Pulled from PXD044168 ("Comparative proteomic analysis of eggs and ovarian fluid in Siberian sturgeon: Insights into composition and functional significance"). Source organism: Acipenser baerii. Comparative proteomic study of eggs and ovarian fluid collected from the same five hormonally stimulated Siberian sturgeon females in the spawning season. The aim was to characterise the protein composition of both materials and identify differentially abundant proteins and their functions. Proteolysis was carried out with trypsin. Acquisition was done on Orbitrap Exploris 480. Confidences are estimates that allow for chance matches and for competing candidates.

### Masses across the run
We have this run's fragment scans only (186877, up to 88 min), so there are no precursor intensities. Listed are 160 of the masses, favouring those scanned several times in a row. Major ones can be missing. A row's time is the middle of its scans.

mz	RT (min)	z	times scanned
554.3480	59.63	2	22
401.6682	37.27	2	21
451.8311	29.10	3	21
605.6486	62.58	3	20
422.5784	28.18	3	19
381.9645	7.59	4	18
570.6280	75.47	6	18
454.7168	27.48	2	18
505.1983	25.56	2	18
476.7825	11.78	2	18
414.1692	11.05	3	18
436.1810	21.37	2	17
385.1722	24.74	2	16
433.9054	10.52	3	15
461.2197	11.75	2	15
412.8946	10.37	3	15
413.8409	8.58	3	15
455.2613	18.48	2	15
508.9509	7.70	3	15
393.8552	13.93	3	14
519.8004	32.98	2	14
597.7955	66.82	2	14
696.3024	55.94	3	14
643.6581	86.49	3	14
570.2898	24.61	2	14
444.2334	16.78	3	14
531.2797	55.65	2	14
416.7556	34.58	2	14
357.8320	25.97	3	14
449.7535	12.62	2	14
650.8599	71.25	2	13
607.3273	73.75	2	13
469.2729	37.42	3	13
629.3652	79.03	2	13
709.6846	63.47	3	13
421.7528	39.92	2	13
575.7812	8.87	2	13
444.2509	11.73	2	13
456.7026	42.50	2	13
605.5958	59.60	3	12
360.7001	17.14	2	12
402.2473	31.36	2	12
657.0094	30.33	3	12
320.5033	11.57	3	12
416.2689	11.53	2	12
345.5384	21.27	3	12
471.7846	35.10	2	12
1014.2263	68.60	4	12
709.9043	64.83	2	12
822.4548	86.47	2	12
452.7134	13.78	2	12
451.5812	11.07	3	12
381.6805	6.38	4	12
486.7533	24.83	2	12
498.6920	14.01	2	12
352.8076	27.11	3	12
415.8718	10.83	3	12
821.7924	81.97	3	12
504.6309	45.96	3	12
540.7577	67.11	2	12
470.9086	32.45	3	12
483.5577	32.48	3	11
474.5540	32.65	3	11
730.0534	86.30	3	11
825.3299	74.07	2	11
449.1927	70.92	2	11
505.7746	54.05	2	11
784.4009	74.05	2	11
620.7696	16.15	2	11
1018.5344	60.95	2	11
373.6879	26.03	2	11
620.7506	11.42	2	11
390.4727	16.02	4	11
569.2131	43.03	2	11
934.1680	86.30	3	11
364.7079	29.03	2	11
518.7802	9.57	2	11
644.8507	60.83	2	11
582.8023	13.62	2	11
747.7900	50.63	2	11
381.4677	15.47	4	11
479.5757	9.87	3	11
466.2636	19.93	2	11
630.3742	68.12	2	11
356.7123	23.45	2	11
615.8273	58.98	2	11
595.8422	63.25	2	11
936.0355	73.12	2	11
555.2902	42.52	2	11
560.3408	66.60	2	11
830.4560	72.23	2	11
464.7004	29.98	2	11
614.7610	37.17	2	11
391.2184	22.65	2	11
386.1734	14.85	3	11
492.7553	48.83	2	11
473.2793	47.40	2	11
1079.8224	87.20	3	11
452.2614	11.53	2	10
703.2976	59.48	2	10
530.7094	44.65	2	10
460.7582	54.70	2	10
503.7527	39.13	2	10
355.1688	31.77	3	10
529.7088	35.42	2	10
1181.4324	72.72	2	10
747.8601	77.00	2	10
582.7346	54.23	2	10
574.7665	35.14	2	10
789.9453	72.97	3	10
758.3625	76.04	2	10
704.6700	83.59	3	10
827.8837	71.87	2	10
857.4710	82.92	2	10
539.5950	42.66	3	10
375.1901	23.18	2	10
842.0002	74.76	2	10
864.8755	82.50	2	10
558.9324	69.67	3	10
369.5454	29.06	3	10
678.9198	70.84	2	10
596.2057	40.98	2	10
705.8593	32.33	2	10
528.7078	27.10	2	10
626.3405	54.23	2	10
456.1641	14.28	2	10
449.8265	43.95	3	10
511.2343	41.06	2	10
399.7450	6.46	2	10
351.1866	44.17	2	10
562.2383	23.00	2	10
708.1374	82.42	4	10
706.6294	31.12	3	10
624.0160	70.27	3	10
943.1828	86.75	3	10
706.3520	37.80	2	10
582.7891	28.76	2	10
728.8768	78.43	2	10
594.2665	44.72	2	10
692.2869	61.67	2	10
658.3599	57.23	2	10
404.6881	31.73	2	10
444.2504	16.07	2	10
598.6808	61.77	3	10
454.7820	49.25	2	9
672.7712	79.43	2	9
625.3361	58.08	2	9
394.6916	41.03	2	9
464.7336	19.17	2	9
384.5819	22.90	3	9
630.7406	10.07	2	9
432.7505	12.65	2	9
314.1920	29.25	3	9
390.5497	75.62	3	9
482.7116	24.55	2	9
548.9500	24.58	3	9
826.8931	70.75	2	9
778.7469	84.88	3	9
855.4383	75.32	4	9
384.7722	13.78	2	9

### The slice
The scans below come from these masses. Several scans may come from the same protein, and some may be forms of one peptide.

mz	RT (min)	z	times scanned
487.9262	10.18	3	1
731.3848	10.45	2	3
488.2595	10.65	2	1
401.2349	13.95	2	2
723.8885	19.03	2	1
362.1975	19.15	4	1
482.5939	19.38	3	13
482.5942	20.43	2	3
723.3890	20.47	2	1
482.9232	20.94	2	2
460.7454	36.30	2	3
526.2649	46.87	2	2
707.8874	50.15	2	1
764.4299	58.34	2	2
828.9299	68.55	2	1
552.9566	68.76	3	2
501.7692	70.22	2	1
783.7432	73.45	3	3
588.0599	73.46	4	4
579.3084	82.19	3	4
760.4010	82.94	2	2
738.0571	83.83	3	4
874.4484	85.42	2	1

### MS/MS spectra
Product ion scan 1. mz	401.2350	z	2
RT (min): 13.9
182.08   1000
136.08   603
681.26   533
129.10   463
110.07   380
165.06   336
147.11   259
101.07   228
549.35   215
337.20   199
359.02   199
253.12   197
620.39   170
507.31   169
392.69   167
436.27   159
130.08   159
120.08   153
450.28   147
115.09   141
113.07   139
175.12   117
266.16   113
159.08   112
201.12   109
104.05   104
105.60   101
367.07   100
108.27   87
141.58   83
What it could be: {"KHAVLAY": "confident"}
From: Vitellogenin (E1AW13, Acipenser baerii)
What each peak is:
- imm. H, 110.07
- imm. Y, 136.08
- y1, 182.08
- y2, 253.12
- b2, 266.16
- b3, 337.20
- b4, 436.27
- b5, 549.35
- b6, 620.39

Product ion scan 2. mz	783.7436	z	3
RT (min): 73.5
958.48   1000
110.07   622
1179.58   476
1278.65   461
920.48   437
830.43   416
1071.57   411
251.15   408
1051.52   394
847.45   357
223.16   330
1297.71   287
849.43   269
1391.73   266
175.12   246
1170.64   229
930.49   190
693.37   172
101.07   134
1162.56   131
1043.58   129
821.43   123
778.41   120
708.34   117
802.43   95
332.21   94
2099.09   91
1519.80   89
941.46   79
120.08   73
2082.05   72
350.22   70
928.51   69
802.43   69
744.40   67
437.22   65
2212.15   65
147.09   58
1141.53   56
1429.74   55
What it could be: {"HLVQTNHQIVQMAAELVFDR": "confident"}
From: Vitellogenin (E1AW13, Acipenser baerii)
What each peak is:
- imm. Q, 101.07
- imm. H, 110.07
- imm. F, 120.08
- a2, 223.16
- b2, 251.15
- b3-H2O, 332.21
- b3, 350.22
- y3, 437.22
- b6, 693.37
- y6, 778.41
- a7, 802.43
- b7, 830.43
- y8, 920.48
- a8, 930.49
- b8-NH3, 941.46
- b8, 958.48
- a9, 1043.58
- y9, 1051.52
- b9, 1071.57
- y10-NH3, 1162.56
- b10, 1170.64
- y10, 1179.58
- y11, 1278.65
- y12, 1391.73
- b12, 1429.74
- y13, 1519.80
- y18-NH3, 2082.05
- y18, 2099.09
- y19, 2212.15

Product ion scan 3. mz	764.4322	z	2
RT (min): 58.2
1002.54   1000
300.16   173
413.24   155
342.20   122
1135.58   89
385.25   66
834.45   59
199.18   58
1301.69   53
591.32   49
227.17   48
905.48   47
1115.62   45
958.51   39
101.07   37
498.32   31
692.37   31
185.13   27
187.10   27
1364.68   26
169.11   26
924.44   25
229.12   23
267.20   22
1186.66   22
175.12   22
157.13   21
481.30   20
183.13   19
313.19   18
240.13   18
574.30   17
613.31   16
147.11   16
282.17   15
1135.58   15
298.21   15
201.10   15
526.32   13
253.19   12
What it could be: {"ILDALPAAATPTAFR": "confident"}
From: Vitellogenin (E1AW13, Acipenser baerii)
What each peak is:
- y1, 175.12
- b2, 227.17
- LD internal, 229.12
- LDA internal, 300.16
- b3, 342.20
- a4, 385.25
- b4, 413.24
- b5, 526.32
- y5-NH3, 574.30
- y5, 591.32
- y6, 692.37
- y8, 834.45
- y9, 905.48
- y10, 1002.54
- y11, 1115.62
- y12, 1186.66
- y13, 1301.69

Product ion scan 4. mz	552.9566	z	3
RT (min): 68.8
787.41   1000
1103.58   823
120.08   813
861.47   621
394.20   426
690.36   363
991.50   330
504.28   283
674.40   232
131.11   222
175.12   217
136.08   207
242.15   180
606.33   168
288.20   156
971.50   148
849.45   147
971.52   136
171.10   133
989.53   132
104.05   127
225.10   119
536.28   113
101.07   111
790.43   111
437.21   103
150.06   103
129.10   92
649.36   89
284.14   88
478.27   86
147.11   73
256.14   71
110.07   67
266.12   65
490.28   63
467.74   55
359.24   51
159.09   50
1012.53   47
Against scan 2, the neutral mass is about 692.36 Da lighter. Shared peaks include scan 2's y3. Shifted by that mass: scan 2's b8 to 266.12 (b2 here), b10 to 478.27 (b4 here).
What it could be: {"HQIVQMAAELVFDR": "fairly confident"}
From: Vitellogenin (E1AW13, Acipenser baerii)
What each peak is:
- imm. Q, 101.07
- imm. M, 104.05
- imm. H, 110.07
- imm. F, 120.08
- y1, 175.12
- b2, 266.12
- y3, 437.21
- b4, 478.27
- y4, 536.28
- b5, 606.33
- y5, 649.36
- y7, 849.45

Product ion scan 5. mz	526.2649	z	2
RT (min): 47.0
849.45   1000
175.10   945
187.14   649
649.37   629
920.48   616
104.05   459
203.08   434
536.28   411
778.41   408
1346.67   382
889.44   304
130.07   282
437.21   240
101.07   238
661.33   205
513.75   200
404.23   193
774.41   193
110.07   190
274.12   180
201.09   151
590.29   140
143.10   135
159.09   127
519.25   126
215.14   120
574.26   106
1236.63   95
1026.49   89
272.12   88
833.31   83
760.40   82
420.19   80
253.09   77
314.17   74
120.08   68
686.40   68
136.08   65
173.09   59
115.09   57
Relative to scan 4, this peptide measures about 605.33 Da lighter. Recurring here: that scan's y3, y4, y5 and y7.
What it could be: {"MAAELVFDR": "confident"}
From: Vitellogenin (E1AW13, Acipenser baerii)
What each peak is:
- imm. M, 104.05
- imm. F, 120.08
- b2, 203.08
- AAE internal, 272.12
- b3, 274.12
- AEL internal, 314.17
- y3-NH3, 420.19
- y3, 437.21
- y4-NH3, 519.25
- y4, 536.28
- y5, 649.37
- y6-H2O, 760.40
- y6, 778.41
- y7, 849.45
- y8, 920.48

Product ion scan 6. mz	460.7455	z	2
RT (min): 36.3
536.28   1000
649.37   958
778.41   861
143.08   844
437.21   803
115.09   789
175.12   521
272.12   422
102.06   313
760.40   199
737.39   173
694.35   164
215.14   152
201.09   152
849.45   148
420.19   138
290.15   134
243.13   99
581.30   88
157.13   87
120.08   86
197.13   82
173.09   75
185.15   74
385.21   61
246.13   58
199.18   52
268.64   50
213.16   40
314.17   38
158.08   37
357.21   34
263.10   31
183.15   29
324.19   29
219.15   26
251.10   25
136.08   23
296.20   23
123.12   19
Compared with scan 5, this peptide measures about 131.04 Da lighter. Shared peaks include scan 5's y3, y4, y5, y6 and y7. Moved by the same mass: scan 5's b3 to 143.08 (b2 here).
What it could be: {"AAELVFDR": "confident"}
From: Vitellogenin (E1AW13, Acipenser baerii)
What each peak is:
- imm. E, 102.06
- a2, 115.09
- imm. F, 120.08
- b2, 143.08
- AE-CO internal, 173.09
- y1, 175.12
- AE internal, 201.09
- LV internal, 213.16
- EL-CO internal, 215.14
- EL internal, 243.13
- FD internal, 263.10
- y4 2+, 268.64
- b3, 272.12
- y2, 290.15
- AEL internal, 314.17
- a4, 357.21
- b4, 385.21
- y3-NH3, 420.19
- y3, 437.21
- y4, 536.28
- y5, 649.37
- y6-H2O, 760.40
- y6, 778.41
- y7, 849.45

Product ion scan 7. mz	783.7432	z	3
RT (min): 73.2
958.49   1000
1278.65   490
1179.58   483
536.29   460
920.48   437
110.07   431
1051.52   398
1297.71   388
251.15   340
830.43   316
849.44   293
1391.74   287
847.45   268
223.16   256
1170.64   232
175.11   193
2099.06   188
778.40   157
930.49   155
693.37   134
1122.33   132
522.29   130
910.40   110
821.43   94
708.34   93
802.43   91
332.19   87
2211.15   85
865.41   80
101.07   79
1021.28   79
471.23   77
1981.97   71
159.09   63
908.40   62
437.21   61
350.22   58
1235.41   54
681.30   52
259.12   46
The same precursor as scan 2 and at about the same time. The peaks in common include scan 2's y3, y6, y8, y9, y10, y11, y12 and y18.
What it could be: {"HLVQTNHQIVQMAAELVFDR": "confident"}
From: Vitellogenin (E1AW13, Acipenser baerii)
What each peak is:
- imm. Q, 101.07
- imm. H, 110.07
- a2, 223.16
- b2, 251.15
- b3, 350.22
- y3, 437.21
- b8-NH3 2+, 471.23
- y4, 536.29
- b6, 693.37
- y6, 778.40
- a7, 802.43
- b7, 830.43
- y7, 849.44
- y8, 920.48
- a8, 930.49
- b8, 958.49
- y9, 1051.52
- b10, 1170.64
- y10, 1179.58
- y11, 1278.65
- y12, 1391.74
- y17-H2O, 1981.97
- y18, 2099.06

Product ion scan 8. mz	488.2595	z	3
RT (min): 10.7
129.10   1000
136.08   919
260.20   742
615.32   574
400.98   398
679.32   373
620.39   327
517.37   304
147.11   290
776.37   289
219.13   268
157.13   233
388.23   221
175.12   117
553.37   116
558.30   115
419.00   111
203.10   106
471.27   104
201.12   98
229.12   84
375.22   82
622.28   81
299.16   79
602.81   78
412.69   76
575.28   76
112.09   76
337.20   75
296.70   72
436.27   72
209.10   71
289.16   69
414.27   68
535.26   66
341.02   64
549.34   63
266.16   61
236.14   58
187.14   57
What it could be: {"KHAVLAYGSM[Oxidation]VNR via the M+1 peak": "confident"}
From: Vitellogenin (E1AW13, Acipenser baerii)
What each peak is:
- imm. R-NH3, 112.09
- imm. Y, 136.08
- y1, 175.12
- b2, 266.16
- y2, 289.16
- b3, 337.20
- y3, 388.23
- y7-H2O 2+, 412.69
- b4, 436.27
- y4-CH4SO, 471.27
- y4, 535.26
- b5, 549.34
- y5-CH4SO, 558.30
- y6-CH4SO, 615.32
- b6, 620.39
- y6, 679.32

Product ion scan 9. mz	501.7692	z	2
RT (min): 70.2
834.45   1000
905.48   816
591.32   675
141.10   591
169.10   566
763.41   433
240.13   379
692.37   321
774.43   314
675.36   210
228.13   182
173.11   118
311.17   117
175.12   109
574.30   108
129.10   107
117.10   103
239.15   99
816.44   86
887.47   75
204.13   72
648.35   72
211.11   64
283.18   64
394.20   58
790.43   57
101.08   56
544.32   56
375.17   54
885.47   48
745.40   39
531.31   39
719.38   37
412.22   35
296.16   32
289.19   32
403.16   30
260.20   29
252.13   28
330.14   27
Compared with scan 3, the neutral mass is about 525.33 Da lighter. The peaks in common include scan 3's y1, y5, y6, y8 and y9.
What it could be: {"PAAATPTAFR": "confident"}
From: Vitellogenin (E1AW13, Acipenser baerii)
What each peak is:
- a2, 141.10
- b2, 169.10
- y1, 175.12
- b3, 240.13
- a4, 283.18
- y5 2+, 296.16
- b4, 311.17
- b5-H2O, 394.20
- b5, 412.22
- y5-NH3, 574.30
- y5, 591.32
- y6, 692.37
- y7-H2O, 745.40
- y7, 763.41
- y8-H2O, 816.44
- y8, 834.45
- y9-H2O, 887.47
- y9, 905.48

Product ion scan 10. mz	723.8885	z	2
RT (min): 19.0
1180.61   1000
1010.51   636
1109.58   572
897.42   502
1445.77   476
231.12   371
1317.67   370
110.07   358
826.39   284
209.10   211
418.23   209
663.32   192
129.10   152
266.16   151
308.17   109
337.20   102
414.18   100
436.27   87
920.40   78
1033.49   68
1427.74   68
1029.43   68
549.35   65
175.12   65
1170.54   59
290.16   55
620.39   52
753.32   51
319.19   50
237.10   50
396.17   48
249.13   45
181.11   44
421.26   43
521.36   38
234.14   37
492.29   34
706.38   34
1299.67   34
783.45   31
What it could be: {"KHAVLAYGSMVNR via the M+1 peak": "confident"}
From: Vitellogenin (E1AW13, Acipenser baerii)
What each peak is:
- imm. H, 110.07
- y1, 175.12
- HA-CO internal, 181.11
- HA internal, 209.10
- b2-NH3, 249.13
- b2, 266.16
- HAV internal, 308.17
- b3-H2O, 319.19
- b3, 337.20
- HAVL internal, 421.26
- b4, 436.27
- a5, 521.36
- b5, 549.35
- b6, 620.39
- y6, 663.32
- b7, 783.45
- y7, 826.39
- y8, 897.42
- y9, 1010.51
- y10, 1109.58
- y11, 1180.61
- y12-H2O, 1299.67
- y12, 1317.67
- prec, 1445.77

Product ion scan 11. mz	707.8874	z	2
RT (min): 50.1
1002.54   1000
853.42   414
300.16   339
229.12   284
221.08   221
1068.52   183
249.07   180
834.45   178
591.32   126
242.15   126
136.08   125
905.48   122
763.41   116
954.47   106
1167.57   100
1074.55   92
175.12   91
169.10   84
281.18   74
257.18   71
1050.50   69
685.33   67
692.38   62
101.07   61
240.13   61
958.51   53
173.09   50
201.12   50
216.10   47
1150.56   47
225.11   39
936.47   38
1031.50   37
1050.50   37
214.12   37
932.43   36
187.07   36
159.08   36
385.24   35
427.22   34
Compared with scan 3, this peptide measures about 113.09 Da lighter. The peaks in common include scan 3's y1, y5, y6, y8, y9 and y10. Moved by the same mass: that scan's b3 to 229.12 (b2 here), b4 to 300.16 (b3 here).
What it could be: {"LDALPAAATPTAFR": "confident"}
From: Vitellogenin (E1AW13, Acipenser baerii)
What each peak is:
- PA internal, 169.10
- AT internal, 173.09
- y1, 175.12
- DA internal, 187.07
- a2, 201.12
- AAA internal, 214.12
- b2, 229.12
- PAA internal, 240.13
- b3, 300.16
- y5, 591.32
- y6, 692.38
- y7, 763.41
- y8, 834.45
- y9, 905.48
- y10, 1002.54

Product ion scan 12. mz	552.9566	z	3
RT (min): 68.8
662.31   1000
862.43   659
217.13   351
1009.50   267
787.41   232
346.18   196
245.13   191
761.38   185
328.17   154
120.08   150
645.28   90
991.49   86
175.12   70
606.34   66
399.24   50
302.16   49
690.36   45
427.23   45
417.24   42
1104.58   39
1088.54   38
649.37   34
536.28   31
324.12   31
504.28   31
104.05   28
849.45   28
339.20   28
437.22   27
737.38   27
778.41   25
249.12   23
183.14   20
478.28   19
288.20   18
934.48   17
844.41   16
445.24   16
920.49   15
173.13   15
The same precursor as scan 4 and at about the same time. Shared peaks include that scan's b4, b5, y1, y3, y4, y5 and y7.
What it could be: {"HQIVQMAAELVFDR": "confident"}
From: Vitellogenin (E1AW13, Acipenser baerii)
What each peak is:
- imm. M, 104.05
- imm. F, 120.08
- y1, 175.12
- y3, 437.22
- b4, 478.28
- y4, 536.28
- b5, 606.34
- y5, 649.37
- b6, 737.38
- y6-NH3, 761.38
- y6, 778.41
- y7, 849.45
- b8-NH3, 862.43
- y8, 920.49

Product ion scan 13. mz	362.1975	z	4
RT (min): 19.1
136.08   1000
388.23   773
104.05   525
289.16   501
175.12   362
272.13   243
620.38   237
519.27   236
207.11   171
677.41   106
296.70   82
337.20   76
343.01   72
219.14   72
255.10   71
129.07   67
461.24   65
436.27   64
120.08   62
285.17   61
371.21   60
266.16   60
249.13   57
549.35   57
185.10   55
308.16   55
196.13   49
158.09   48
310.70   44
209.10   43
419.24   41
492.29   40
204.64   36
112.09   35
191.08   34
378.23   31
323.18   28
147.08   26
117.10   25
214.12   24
Compared with scan 1, the neutral mass is about 644.31 Da heavier. Recurring here: scan 1's b2, b3, b4 and b5.
What it could be: {"KHAVLAYGSMVNR": "confident"}
From: Vitellogenin (E1AW13, Acipenser baerii)
What each peak is:
- imm. M, 104.05
- imm. R-NH3, 112.09
- imm. Y, 136.08
- y1-NH3, 158.09
- y1, 175.12
- HA internal, 209.10
- VN internal, 214.12
- b2-NH3, 249.13
- b2, 266.16
- y2-NH3, 272.13
- y2, 289.16
- b6 2+, 310.70
- b3, 337.20
- y3-NH3, 371.21
- y3, 388.23
- b4-NH3, 419.24
- b4, 436.27
- y4, 519.27
- b5, 549.35
- b6, 620.38

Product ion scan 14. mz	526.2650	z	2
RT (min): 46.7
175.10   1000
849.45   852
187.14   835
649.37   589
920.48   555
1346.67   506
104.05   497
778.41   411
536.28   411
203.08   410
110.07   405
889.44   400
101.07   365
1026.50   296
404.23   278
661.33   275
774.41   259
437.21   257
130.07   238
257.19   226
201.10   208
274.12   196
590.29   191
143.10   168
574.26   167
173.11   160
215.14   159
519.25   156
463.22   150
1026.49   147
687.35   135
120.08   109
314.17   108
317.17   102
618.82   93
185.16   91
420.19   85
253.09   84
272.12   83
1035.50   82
Same precursor as scan 5 and at about the same time. Shared peaks include scan 5's b2, b3, y3, y4, y5, y6, y7 and y8.
What it could be: {"MAAELVFDR": "confident"}
From: Vitellogenin (E1AW13, Acipenser baerii)
What each peak is:
- imm. M, 104.05
- imm. F, 120.08
- b2, 203.08
- AAE internal, 272.12
- b3, 274.12
- AEL internal, 314.17
- y3-NH3, 420.19
- y3, 437.21
- y4, 536.28
- y5, 649.37
- y6, 778.41
- y7, 849.45
- y8, 920.48

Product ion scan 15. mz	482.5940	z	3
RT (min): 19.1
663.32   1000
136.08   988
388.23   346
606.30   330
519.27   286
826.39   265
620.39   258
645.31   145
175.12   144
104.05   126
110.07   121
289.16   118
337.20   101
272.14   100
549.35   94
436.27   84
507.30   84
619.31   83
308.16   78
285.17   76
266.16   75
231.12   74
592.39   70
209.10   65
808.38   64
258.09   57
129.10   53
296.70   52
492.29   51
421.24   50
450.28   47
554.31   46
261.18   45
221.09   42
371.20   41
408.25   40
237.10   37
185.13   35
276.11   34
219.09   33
The same neutral mass as scan 13, in a different charge state and at about the same time. The peaks in common include that scan's b3, b4, b5, b6, y1, y2, y3 and y4.
What it could be: {"KHAVLAYGSMVNR": "confident"}
From: Vitellogenin (E1AW13, Acipenser baerii)
What each peak is:
- imm. M, 104.05
- imm. H, 110.07
- imm. Y, 136.08
- y1, 175.12
- HA internal, 209.10
- YG internal, 221.09
- b2, 266.16
- y2-NH3, 272.14
- y2, 289.16
- b3, 337.20
- y3-NH3, 371.20
- y3, 388.23
- b4, 436.27
- y4, 519.27
- b5, 549.35
- a6, 592.39
- y5, 606.30
- b6, 620.39
- y6-H2O, 645.31
- y6, 663.32
- y7-H2O, 808.38
- y7, 826.39

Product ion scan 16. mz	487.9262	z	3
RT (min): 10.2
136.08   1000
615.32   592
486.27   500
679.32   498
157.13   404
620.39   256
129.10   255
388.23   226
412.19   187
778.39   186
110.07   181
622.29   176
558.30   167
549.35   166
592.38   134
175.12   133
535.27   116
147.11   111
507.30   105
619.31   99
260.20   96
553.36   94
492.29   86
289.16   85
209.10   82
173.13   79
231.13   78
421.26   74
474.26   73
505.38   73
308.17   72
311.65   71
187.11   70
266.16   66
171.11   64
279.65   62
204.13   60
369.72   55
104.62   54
Compared with scan 13, the neutral mass is about 16.00 Da heavier. Shared peaks include that scan's b2, b5, b6, y1, y2 and y3. Moved by the same mass: that scan's y4 to 535.27.
What it could be: {"KHAVLAYGSM[Oxidation]VNR": "confident"}
From: Vitellogenin (E1AW13, Acipenser baerii)
What each peak is:
- imm. H, 110.07
- imm. Y, 136.08
- AV internal, 171.11
- y1, 175.12
- HA internal, 209.10
- b2, 266.16
- y5-CH4SO 2+, 279.65
- y2, 289.16
- HAV internal, 308.17
- y5 2+, 311.65
- y3, 388.23
- HAVL internal, 421.26
- y4, 535.27
- b5, 549.35
- y5-CH4SO, 558.30
- y6-CH4SO, 615.32
- b6, 620.39
- y5, 622.29
- y6, 679.32
- y7-CH4SO, 778.39

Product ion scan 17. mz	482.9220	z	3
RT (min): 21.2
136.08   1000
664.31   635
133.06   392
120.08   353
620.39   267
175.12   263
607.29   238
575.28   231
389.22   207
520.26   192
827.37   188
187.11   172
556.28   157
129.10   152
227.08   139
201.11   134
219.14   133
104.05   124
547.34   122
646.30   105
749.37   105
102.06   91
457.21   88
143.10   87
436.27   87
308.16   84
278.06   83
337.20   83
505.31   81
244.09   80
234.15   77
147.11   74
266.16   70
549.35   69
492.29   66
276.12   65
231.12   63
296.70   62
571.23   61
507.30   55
Against scan 13, the neutral mass is about 0.98 Da heavier. Recurring here: that scan's b2, b3, b4, b5, b6 and y1. Moved by the same mass: that scan's y3 to 389.22, y4 to 520.26.
What it could be: {"KHAVLAYGSMVN[Deamidated]R": "fairly confident"}
From: Vitellogenin (E1AW13, Acipenser baerii)
What each peak is:
- imm. M, 104.05
- imm. Y, 136.08
- y1, 175.12
- b2, 266.16
- b3, 337.20
- y3, 389.22
- b4, 436.27
- y4, 520.26
- b5, 549.35
- y5, 607.29
- b6, 620.39
- y6-H2O, 646.30
- y6, 664.31
- y7, 827.37

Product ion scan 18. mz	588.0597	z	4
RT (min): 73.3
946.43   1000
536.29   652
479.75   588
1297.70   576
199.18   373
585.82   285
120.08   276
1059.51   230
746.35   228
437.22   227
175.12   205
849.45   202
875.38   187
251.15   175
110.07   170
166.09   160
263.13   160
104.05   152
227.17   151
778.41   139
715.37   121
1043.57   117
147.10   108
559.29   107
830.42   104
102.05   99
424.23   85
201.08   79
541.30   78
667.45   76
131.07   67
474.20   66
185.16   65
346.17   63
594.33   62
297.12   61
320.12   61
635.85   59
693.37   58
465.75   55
The same neutral mass as scan 2, at another charge and at about the same time. Recurring here: that scan's b2, b6, b7, y3 and y6.
What it could be: {"HLVQTNHQIVQMAAELVFDR": "confident"}
From: Vitellogenin (E1AW13, Acipenser baerii)
What each peak is:
- imm. E, 102.05
- imm. M, 104.05
- imm. H, 110.07
- imm. F, 120.08
- y1, 175.12
- b2, 251.15
- y3, 437.22
- b8 2+, 479.75
- y4, 536.29
- b10 2+, 585.82
- b6, 693.37
- b12 2+, 715.37
- y6, 778.41
- b7, 830.42
- y7, 849.45

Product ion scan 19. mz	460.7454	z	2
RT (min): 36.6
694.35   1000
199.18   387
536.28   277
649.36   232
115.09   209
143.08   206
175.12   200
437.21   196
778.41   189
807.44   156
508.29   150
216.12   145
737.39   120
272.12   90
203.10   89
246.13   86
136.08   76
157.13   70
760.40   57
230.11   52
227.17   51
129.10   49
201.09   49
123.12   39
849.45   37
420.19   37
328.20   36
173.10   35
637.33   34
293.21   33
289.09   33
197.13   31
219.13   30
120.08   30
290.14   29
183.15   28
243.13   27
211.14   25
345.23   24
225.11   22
The same precursor as scan 6 and at about the same time. Shared peaks include that scan's b3, y1, y2, y3, y4, y5, y6 and y7.
What it could be: {"AAELVFDR": "confident"}
From: Vitellogenin (E1AW13, Acipenser baerii)
What each peak is:
- a2, 115.09
- imm. F, 120.08
- b2, 143.08
- y1, 175.12
- b3, 272.12
- y2, 290.14
- y3-NH3, 420.19
- y3, 437.21
- y4, 536.28
- y5, 649.36
- y6-H2O, 760.40
- y6, 778.41
- y7, 849.45

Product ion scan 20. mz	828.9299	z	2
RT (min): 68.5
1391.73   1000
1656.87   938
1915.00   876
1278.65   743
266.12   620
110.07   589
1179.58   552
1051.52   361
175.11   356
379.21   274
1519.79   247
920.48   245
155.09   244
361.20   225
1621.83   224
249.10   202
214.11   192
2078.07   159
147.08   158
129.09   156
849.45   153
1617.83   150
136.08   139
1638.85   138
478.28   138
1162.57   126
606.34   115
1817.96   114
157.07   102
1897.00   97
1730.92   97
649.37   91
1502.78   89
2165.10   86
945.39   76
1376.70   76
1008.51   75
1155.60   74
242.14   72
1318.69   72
The same neutral mass as scan 4, in a different charge state and at about the same time. The peaks in common include scan 4's b2, b4, b5, y5 and y7.
What it could be: {"HQIVQMAAELVFDR": "confident"}
From: Vitellogenin (E1AW13, Acipenser baerii)
What each peak is:
- imm. H, 110.07
- b2-NH3, 249.10
- b2, 266.12
- b3-H2O, 361.20
- b3, 379.21
- b4, 478.28
- b5, 606.34
- y5, 649.37
- y7, 849.45
- y8, 920.48
- y9, 1051.52
- y10, 1179.58
- y11, 1278.65
- y12, 1391.73
- y13-NH3, 1502.78
- y13, 1519.79

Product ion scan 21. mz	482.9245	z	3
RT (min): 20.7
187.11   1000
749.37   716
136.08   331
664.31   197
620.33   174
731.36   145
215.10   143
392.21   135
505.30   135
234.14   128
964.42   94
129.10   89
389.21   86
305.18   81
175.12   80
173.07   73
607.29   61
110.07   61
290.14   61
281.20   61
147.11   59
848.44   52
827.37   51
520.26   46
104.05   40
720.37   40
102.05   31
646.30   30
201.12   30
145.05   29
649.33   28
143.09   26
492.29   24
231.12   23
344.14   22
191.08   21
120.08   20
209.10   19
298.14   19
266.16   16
Same precursor as scan 17. Shared peaks include that scan's b2, y1, y3, y4, y5, y6 and y7.
What it could be: {"KHAVLAYGSMVN[Deamidated]R": "confident"}
From: Vitellogenin (E1AW13, Acipenser baerii)
What each peak is:
- imm. M, 104.05
- imm. H, 110.07
- imm. Y, 136.08
- y1, 175.12
- b2, 266.16
- y2, 290.14
- y3, 389.21
- y4, 520.26
- y5, 607.29
- y6-H2O, 646.30
- y6, 664.31
- y7, 827.37

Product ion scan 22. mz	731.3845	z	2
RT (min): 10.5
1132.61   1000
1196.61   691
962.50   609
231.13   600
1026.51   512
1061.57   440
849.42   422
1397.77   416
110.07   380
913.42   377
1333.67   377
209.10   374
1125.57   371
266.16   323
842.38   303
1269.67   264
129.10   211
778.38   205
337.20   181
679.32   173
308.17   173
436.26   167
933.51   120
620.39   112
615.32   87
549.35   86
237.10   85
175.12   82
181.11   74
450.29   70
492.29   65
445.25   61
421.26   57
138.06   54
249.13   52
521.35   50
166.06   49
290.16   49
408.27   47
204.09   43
The same neutral mass as scan 16, at another charge and at about the same time. Shared peaks include scan 16's b2, b5, b6, y1 and y6.
What it could be: {"KHAVLAYGSM[Oxidation]VNR": "confident"}
From: Vitellogenin (E1AW13, Acipenser baerii)
What each peak is:
- imm. H, 110.07
- y1, 175.12
- HA-CO internal, 181.11
- HA internal, 209.10
- b2-NH3, 249.13
- b2, 266.16
- HAV internal, 308.17
- b3, 337.20
- a4, 408.27
- b4, 436.26
- a5, 521.35
- b5, 549.35
- y6-CH4SO, 615.32
- b6, 620.39
- y6, 679.32
- y7-CH4SO, 778.38
- y7, 842.38
- y8-CH4SO, 849.42
- y8, 913.42
- y9-CH4SO, 962.50
- y9, 1026.51
- y10-CH4SO, 1061.57
- y10, 1125.57
- y11-CH4SO, 1132.61
- y11, 1196.61
- y12-CH4SO, 1269.67
- y12, 1333.67

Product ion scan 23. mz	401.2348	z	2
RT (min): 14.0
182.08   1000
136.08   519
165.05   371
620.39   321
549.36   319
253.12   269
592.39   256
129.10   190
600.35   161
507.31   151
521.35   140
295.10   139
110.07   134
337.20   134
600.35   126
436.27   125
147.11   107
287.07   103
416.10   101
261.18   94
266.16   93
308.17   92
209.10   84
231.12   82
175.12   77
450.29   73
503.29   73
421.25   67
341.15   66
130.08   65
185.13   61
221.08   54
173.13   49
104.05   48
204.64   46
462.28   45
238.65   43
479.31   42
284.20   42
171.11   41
The same precursor as scan 1 and at about the same time. Recurring here: scan 1's b3, b4, b6, y1 and y2.
What it could be: {"KHAVLAY": "confident"}
From: Vitellogenin (E1AW13, Acipenser baerii)
What each peak is:
- imm. H, 110.07
- imm. Y, 136.08
- AV internal, 171.11
- y1, 182.08
- LA internal, 185.13
- HA internal, 209.10
- y2, 253.12
- AVL internal, 284.20
- HAV internal, 308.17
- b3, 337.20
- HAVL internal, 421.25
- b4, 436.27
- a6, 592.39
- b6, 620.39

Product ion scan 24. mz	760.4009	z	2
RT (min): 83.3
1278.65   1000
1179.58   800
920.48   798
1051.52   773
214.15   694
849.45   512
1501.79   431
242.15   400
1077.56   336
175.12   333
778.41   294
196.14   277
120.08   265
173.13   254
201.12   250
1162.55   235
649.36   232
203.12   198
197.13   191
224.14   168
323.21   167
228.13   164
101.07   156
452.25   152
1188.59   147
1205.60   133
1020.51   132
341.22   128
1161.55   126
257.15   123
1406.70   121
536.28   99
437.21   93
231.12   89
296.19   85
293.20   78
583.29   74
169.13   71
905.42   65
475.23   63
Relative to scan 20, the neutral mass is about 137.06 Da lighter. Recurring here: scan 20's y5, y7, y8, y9, y10 and y11. Shifted by that mass: that scan's b3 to 242.15 (b2 here), b4 to 341.22 (b3 here).
What it could be: {"QIVQMAAELVFDR": "confident"}
From: Vitellogenin (E1AW13, Acipenser baerii)
What each peak is:
- a1, 101.07
- imm. F, 120.08
- y1, 175.12
- a2, 214.15
- b2-H2O, 224.14
- VQ internal, 228.13
- b2, 242.15
- b3-H2O, 323.21
- b3, 341.22
- y3, 437.21
- b4-NH3, 452.25
- y4, 536.28
- b5-NH3, 583.29
- y5, 649.36
- y6, 778.41
- y7, 849.45
- y8, 920.48
- y9, 1051.52
- y10-NH3, 1162.55
- y10, 1179.58
- y11, 1278.65

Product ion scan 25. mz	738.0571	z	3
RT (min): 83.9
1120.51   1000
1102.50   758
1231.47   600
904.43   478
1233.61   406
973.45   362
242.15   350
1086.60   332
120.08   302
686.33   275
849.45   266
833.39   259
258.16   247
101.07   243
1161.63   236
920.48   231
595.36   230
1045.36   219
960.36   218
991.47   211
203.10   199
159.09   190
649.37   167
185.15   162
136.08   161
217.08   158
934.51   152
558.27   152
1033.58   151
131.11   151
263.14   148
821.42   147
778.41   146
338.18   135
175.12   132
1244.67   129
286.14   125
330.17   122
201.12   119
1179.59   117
Against scan 7, this peptide measures about 137.06 Da lighter. The peaks in common include that scan's y6, y7, y8 and y10. Moved by the same mass: scan 7's b8 to 821.42 (b7 here), b10 to 1033.58 (b9 here).
What it could be: {"LVQTNHQIVQMAAELVFDR": "confident"}
From: Vitellogenin (E1AW13, Acipenser baerii)
What each peak is:
- imm. Q, 101.07
- imm. F, 120.08
- y1, 175.12
- b6-H2O 2+, 338.18
- y5, 649.37
- y6, 778.41
- b7, 821.42
- y7, 849.45
- y8, 920.48
- b8, 934.51
- b9, 1033.58
- b10, 1161.63
- y10, 1179.59

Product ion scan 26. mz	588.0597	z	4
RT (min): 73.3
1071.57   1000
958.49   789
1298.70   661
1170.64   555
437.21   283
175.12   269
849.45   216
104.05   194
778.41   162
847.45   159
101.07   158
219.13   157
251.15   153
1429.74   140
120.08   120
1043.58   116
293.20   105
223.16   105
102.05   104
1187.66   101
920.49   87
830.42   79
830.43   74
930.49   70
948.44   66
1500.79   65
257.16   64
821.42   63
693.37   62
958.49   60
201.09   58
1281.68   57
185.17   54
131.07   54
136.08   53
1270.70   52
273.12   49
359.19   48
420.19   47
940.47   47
The same precursor as scan 18 and at about the same time. Recurring here: that scan's b2, b6, b7, y1, y3, y6 and y7.
What it could be: {"HLVQTNHQIVQMAAELVFDR": "confident"}
From: Vitellogenin (E1AW13, Acipenser baerii)
What each peak is:
- imm. Q, 101.07
- imm. F, 120.08
- y1, 175.12
- AE internal, 201.09
- a2, 223.16
- b2, 251.15
- y2-NH3, 273.12
- y3-NH3, 420.19
- y3, 437.21
- b6, 693.37
- y6, 778.41
- b7, 830.43
- y7, 849.45
- y8, 920.49
- a8, 930.49
- b8-H2O, 940.47
- b8, 958.49
- a9, 1043.58
- b9, 1071.57
- b10, 1170.64
- a11, 1270.70
- b11-NH3, 1281.68
- b11, 1298.70
- b12, 1429.74
- b13, 1500.79

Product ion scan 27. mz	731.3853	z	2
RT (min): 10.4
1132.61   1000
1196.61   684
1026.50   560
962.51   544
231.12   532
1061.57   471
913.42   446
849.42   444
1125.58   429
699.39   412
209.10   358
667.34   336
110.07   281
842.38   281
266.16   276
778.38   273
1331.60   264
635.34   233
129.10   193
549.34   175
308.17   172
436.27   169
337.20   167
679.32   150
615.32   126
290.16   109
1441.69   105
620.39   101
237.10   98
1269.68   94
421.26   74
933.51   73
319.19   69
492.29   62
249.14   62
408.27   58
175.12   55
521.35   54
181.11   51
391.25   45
The same neutral mass as scan 16, in a different charge state and at about the same time. The peaks in common include that scan's b2, b6, y1 and y6.
What it could be: {"KHAVLAYGSM[Oxidation]VNR": "confident"}
From: Vitellogenin (E1AW13, Acipenser baerii)
What each peak is:
- imm. H, 110.07
- y1, 175.12
- HA-CO internal, 181.11
- HA internal, 209.10
- b2-NH3, 249.14
- b2, 266.16
- HAV internal, 308.17
- b3-H2O, 319.19
- b3, 337.20
- a4, 408.27
- HAVL internal, 421.26
- b4, 436.27
- y6-CH4SO, 615.32
- b6, 620.39
- y12-CH4SO 2+, 635.34
- y12 2+, 667.34
- y6, 679.32
- prec-CH4SO 2+, 699.39
- y7-CH4SO, 778.38
- y7, 842.38
- y8-CH4SO, 849.42
- y8, 913.42
- y9-CH4SO, 962.51
- y9, 1026.50
- y10-CH4SO, 1061.57
- y10, 1125.58
- y11-CH4SO, 1132.61
- y11, 1196.61
- y12-CH4SO, 1269.68

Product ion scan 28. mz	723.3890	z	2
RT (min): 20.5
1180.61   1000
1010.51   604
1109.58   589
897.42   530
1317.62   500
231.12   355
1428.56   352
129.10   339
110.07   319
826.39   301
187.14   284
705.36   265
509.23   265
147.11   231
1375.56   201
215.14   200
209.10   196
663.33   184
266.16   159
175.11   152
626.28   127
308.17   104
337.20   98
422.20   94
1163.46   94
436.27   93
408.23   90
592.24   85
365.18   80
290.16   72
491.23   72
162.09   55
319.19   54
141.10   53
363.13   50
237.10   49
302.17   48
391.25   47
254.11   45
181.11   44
Same neutral mass as scan 13, at another charge. Recurring here: that scan's b2, b3 and b4.
What it could be: {"KHAVLAYGSMVNR": "confident"}
From: Vitellogenin (E1AW13, Acipenser baerii)
What each peak is:
- imm. H, 110.07
- HA-CO internal, 181.11
- HA internal, 209.10
- b2, 266.16
- HAV internal, 308.17
- b3-H2O, 319.19
- b3, 337.20
- b4, 436.27
- y7, 826.39
- y8, 897.42
- y9, 1010.51
- y10, 1109.58
- y11, 1180.61

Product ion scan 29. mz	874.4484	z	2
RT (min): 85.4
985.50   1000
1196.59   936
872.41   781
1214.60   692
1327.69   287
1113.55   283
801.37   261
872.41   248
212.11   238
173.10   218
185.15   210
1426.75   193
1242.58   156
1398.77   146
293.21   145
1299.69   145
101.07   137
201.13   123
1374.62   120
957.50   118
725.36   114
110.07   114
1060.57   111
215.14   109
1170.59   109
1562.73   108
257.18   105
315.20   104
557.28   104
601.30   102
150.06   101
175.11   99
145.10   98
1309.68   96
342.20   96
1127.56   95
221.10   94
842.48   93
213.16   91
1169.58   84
What it could be: {"RDLTDAEAIQTLVTAM": "confident"}
From: Vitellogenin (E1AW13, Acipenser baerii)
What each peak is:
- imm. Q, 101.07
- y1, 150.06
- LV internal, 213.16
- LT internal, 215.14
- y2, 221.10
- b10 2+, 557.28
- b5, 601.30
- b7, 801.37
- b8, 872.41
- a9, 957.50
- b9, 985.50
- b10, 1113.55
- b11-H2O, 1196.59
- b11, 1214.60
- a12, 1299.69
- b12-H2O, 1309.68
- b12, 1327.69
- b13, 1426.75

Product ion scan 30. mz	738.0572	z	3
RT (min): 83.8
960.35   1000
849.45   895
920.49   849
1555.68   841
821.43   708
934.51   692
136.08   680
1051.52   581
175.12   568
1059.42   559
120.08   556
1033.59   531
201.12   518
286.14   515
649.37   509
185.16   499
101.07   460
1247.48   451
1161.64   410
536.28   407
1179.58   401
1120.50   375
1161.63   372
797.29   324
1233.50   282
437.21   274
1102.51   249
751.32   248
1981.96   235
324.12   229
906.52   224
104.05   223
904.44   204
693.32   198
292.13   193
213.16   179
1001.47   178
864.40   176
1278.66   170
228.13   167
Same precursor as scan 25 and at about the same time. Shared peaks include that scan's b8, b9, b10, y1, y5, y7, y8 and y10.
What it could be: {"LVQTNHQIVQMAAELVFDR": "confident"}
From: Vitellogenin (E1AW13, Acipenser baerii)
What each peak is:
- imm. Q, 101.07
- imm. M, 104.05
- imm. F, 120.08
- y1, 175.12
- a2, 185.16
- b2, 213.16
- y3, 437.21
- y4, 536.28
- y5, 649.37
- b7, 821.43
- y7, 849.45
- a8, 906.52
- y8, 920.49
- b8, 934.51
- b9, 1033.59
- y9, 1051.52
- b10, 1161.64
- y10, 1179.58
- y11, 1278.66

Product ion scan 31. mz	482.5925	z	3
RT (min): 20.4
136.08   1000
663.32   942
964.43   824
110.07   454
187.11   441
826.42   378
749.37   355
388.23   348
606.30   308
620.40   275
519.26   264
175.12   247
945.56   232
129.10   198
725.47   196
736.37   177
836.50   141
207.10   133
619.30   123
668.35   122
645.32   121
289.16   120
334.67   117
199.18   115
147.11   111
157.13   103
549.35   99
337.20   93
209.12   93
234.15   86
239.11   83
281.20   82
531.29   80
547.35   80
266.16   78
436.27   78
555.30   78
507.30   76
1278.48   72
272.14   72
The same precursor as scan 15. Shared peaks include scan 15's b3, b4, b5, y1, y2, y3, y5 and y6.
What it could be: {"KHAVLAYGSMVNR": "confident"}
From: Vitellogenin (E1AW13, Acipenser baerii)
What each peak is:
- imm. H, 110.07
- imm. Y, 136.08
- y1, 175.12
- b2, 266.16
- y2-NH3, 272.14
- y2, 289.16
- b3, 337.20
- y3, 388.23
- b4, 436.27
- b5, 549.35
- y5, 606.30
- y6-H2O, 645.32
- y6, 663.32

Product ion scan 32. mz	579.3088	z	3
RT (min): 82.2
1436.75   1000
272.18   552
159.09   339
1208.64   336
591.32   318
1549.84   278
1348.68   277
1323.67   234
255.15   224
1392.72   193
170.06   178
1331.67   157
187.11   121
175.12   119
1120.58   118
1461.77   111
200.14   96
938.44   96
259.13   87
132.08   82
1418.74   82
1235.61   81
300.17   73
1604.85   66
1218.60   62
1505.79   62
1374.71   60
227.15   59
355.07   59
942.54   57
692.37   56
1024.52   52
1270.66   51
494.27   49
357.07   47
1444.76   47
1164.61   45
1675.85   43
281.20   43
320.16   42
What it could be: no reliable match

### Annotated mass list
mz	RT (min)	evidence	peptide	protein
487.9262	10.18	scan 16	KHAVLAYGSM[Oxidation]VNR	Vitellogenin (E1AW13)
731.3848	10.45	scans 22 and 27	KHAVLAYGSM[Oxidation]VNR	Vitellogenin (E1AW13)
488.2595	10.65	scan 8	KHAVLAYGSM[Oxidation]VNR via the M+1 peak	Vitellogenin (E1AW13)
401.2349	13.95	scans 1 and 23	KHAVLAY	Vitellogenin (E1AW13)
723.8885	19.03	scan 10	KHAVLAYGSMVNR via the M+1 peak	Vitellogenin (E1AW13)
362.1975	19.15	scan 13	KHAVLAYGSMVNR	Vitellogenin (E1AW13)
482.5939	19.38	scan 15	KHAVLAYGSMVNR	Vitellogenin (E1AW13)
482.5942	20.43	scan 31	KHAVLAYGSMVNR	Vitellogenin (E1AW13)
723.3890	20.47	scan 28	KHAVLAYGSMVNR	Vitellogenin (E1AW13)
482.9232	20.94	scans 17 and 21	KHAVLAYGSMVN[Deamidated]R	Vitellogenin (E1AW13)
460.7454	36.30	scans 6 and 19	AAELVFDR	Vitellogenin (E1AW13)
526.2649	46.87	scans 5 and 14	MAAELVFDR	Vitellogenin (E1AW13)
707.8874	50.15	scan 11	LDALPAAATPTAFR	Vitellogenin (E1AW13)
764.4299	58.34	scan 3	ILDALPAAATPTAFR	Vitellogenin (E1AW13)
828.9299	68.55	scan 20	HQIVQMAAELVFDR	Vitellogenin (E1AW13)
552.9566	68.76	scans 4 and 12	HQIVQMAAELVFDR	Vitellogenin (E1AW13)
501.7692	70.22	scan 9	PAAATPTAFR	Vitellogenin (E1AW13)
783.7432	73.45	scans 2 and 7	HLVQTNHQIVQMAAELVFDR	Vitellogenin (E1AW13)
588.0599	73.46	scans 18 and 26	HLVQTNHQIVQMAAELVFDR	Vitellogenin (E1AW13)
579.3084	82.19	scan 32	unknown	-
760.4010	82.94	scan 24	QIVQMAAELVFDR	Vitellogenin (E1AW13)
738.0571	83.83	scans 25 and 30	LVQTNHQIVQMAAELVFDR	Vitellogenin (E1AW13)
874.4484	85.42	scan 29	RDLTDAEAIQTLVTAM	Vitellogenin (E1AW13)

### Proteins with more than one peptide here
- Scans 1, 2, 3, 4, 5, 6, 7, 8, 9, 10, 11, 12, 13, 14, 15, 16, 17, 18, 19, 20, 21, 22, 23, 24, 25, 26, 27, 28, 29, 30 and 31: 12 peptides of Vitellogenin (E1AW13, Acipenser baerii). These scans cover residues 350-364, 373-408 and 418-430 of its 1669 residues.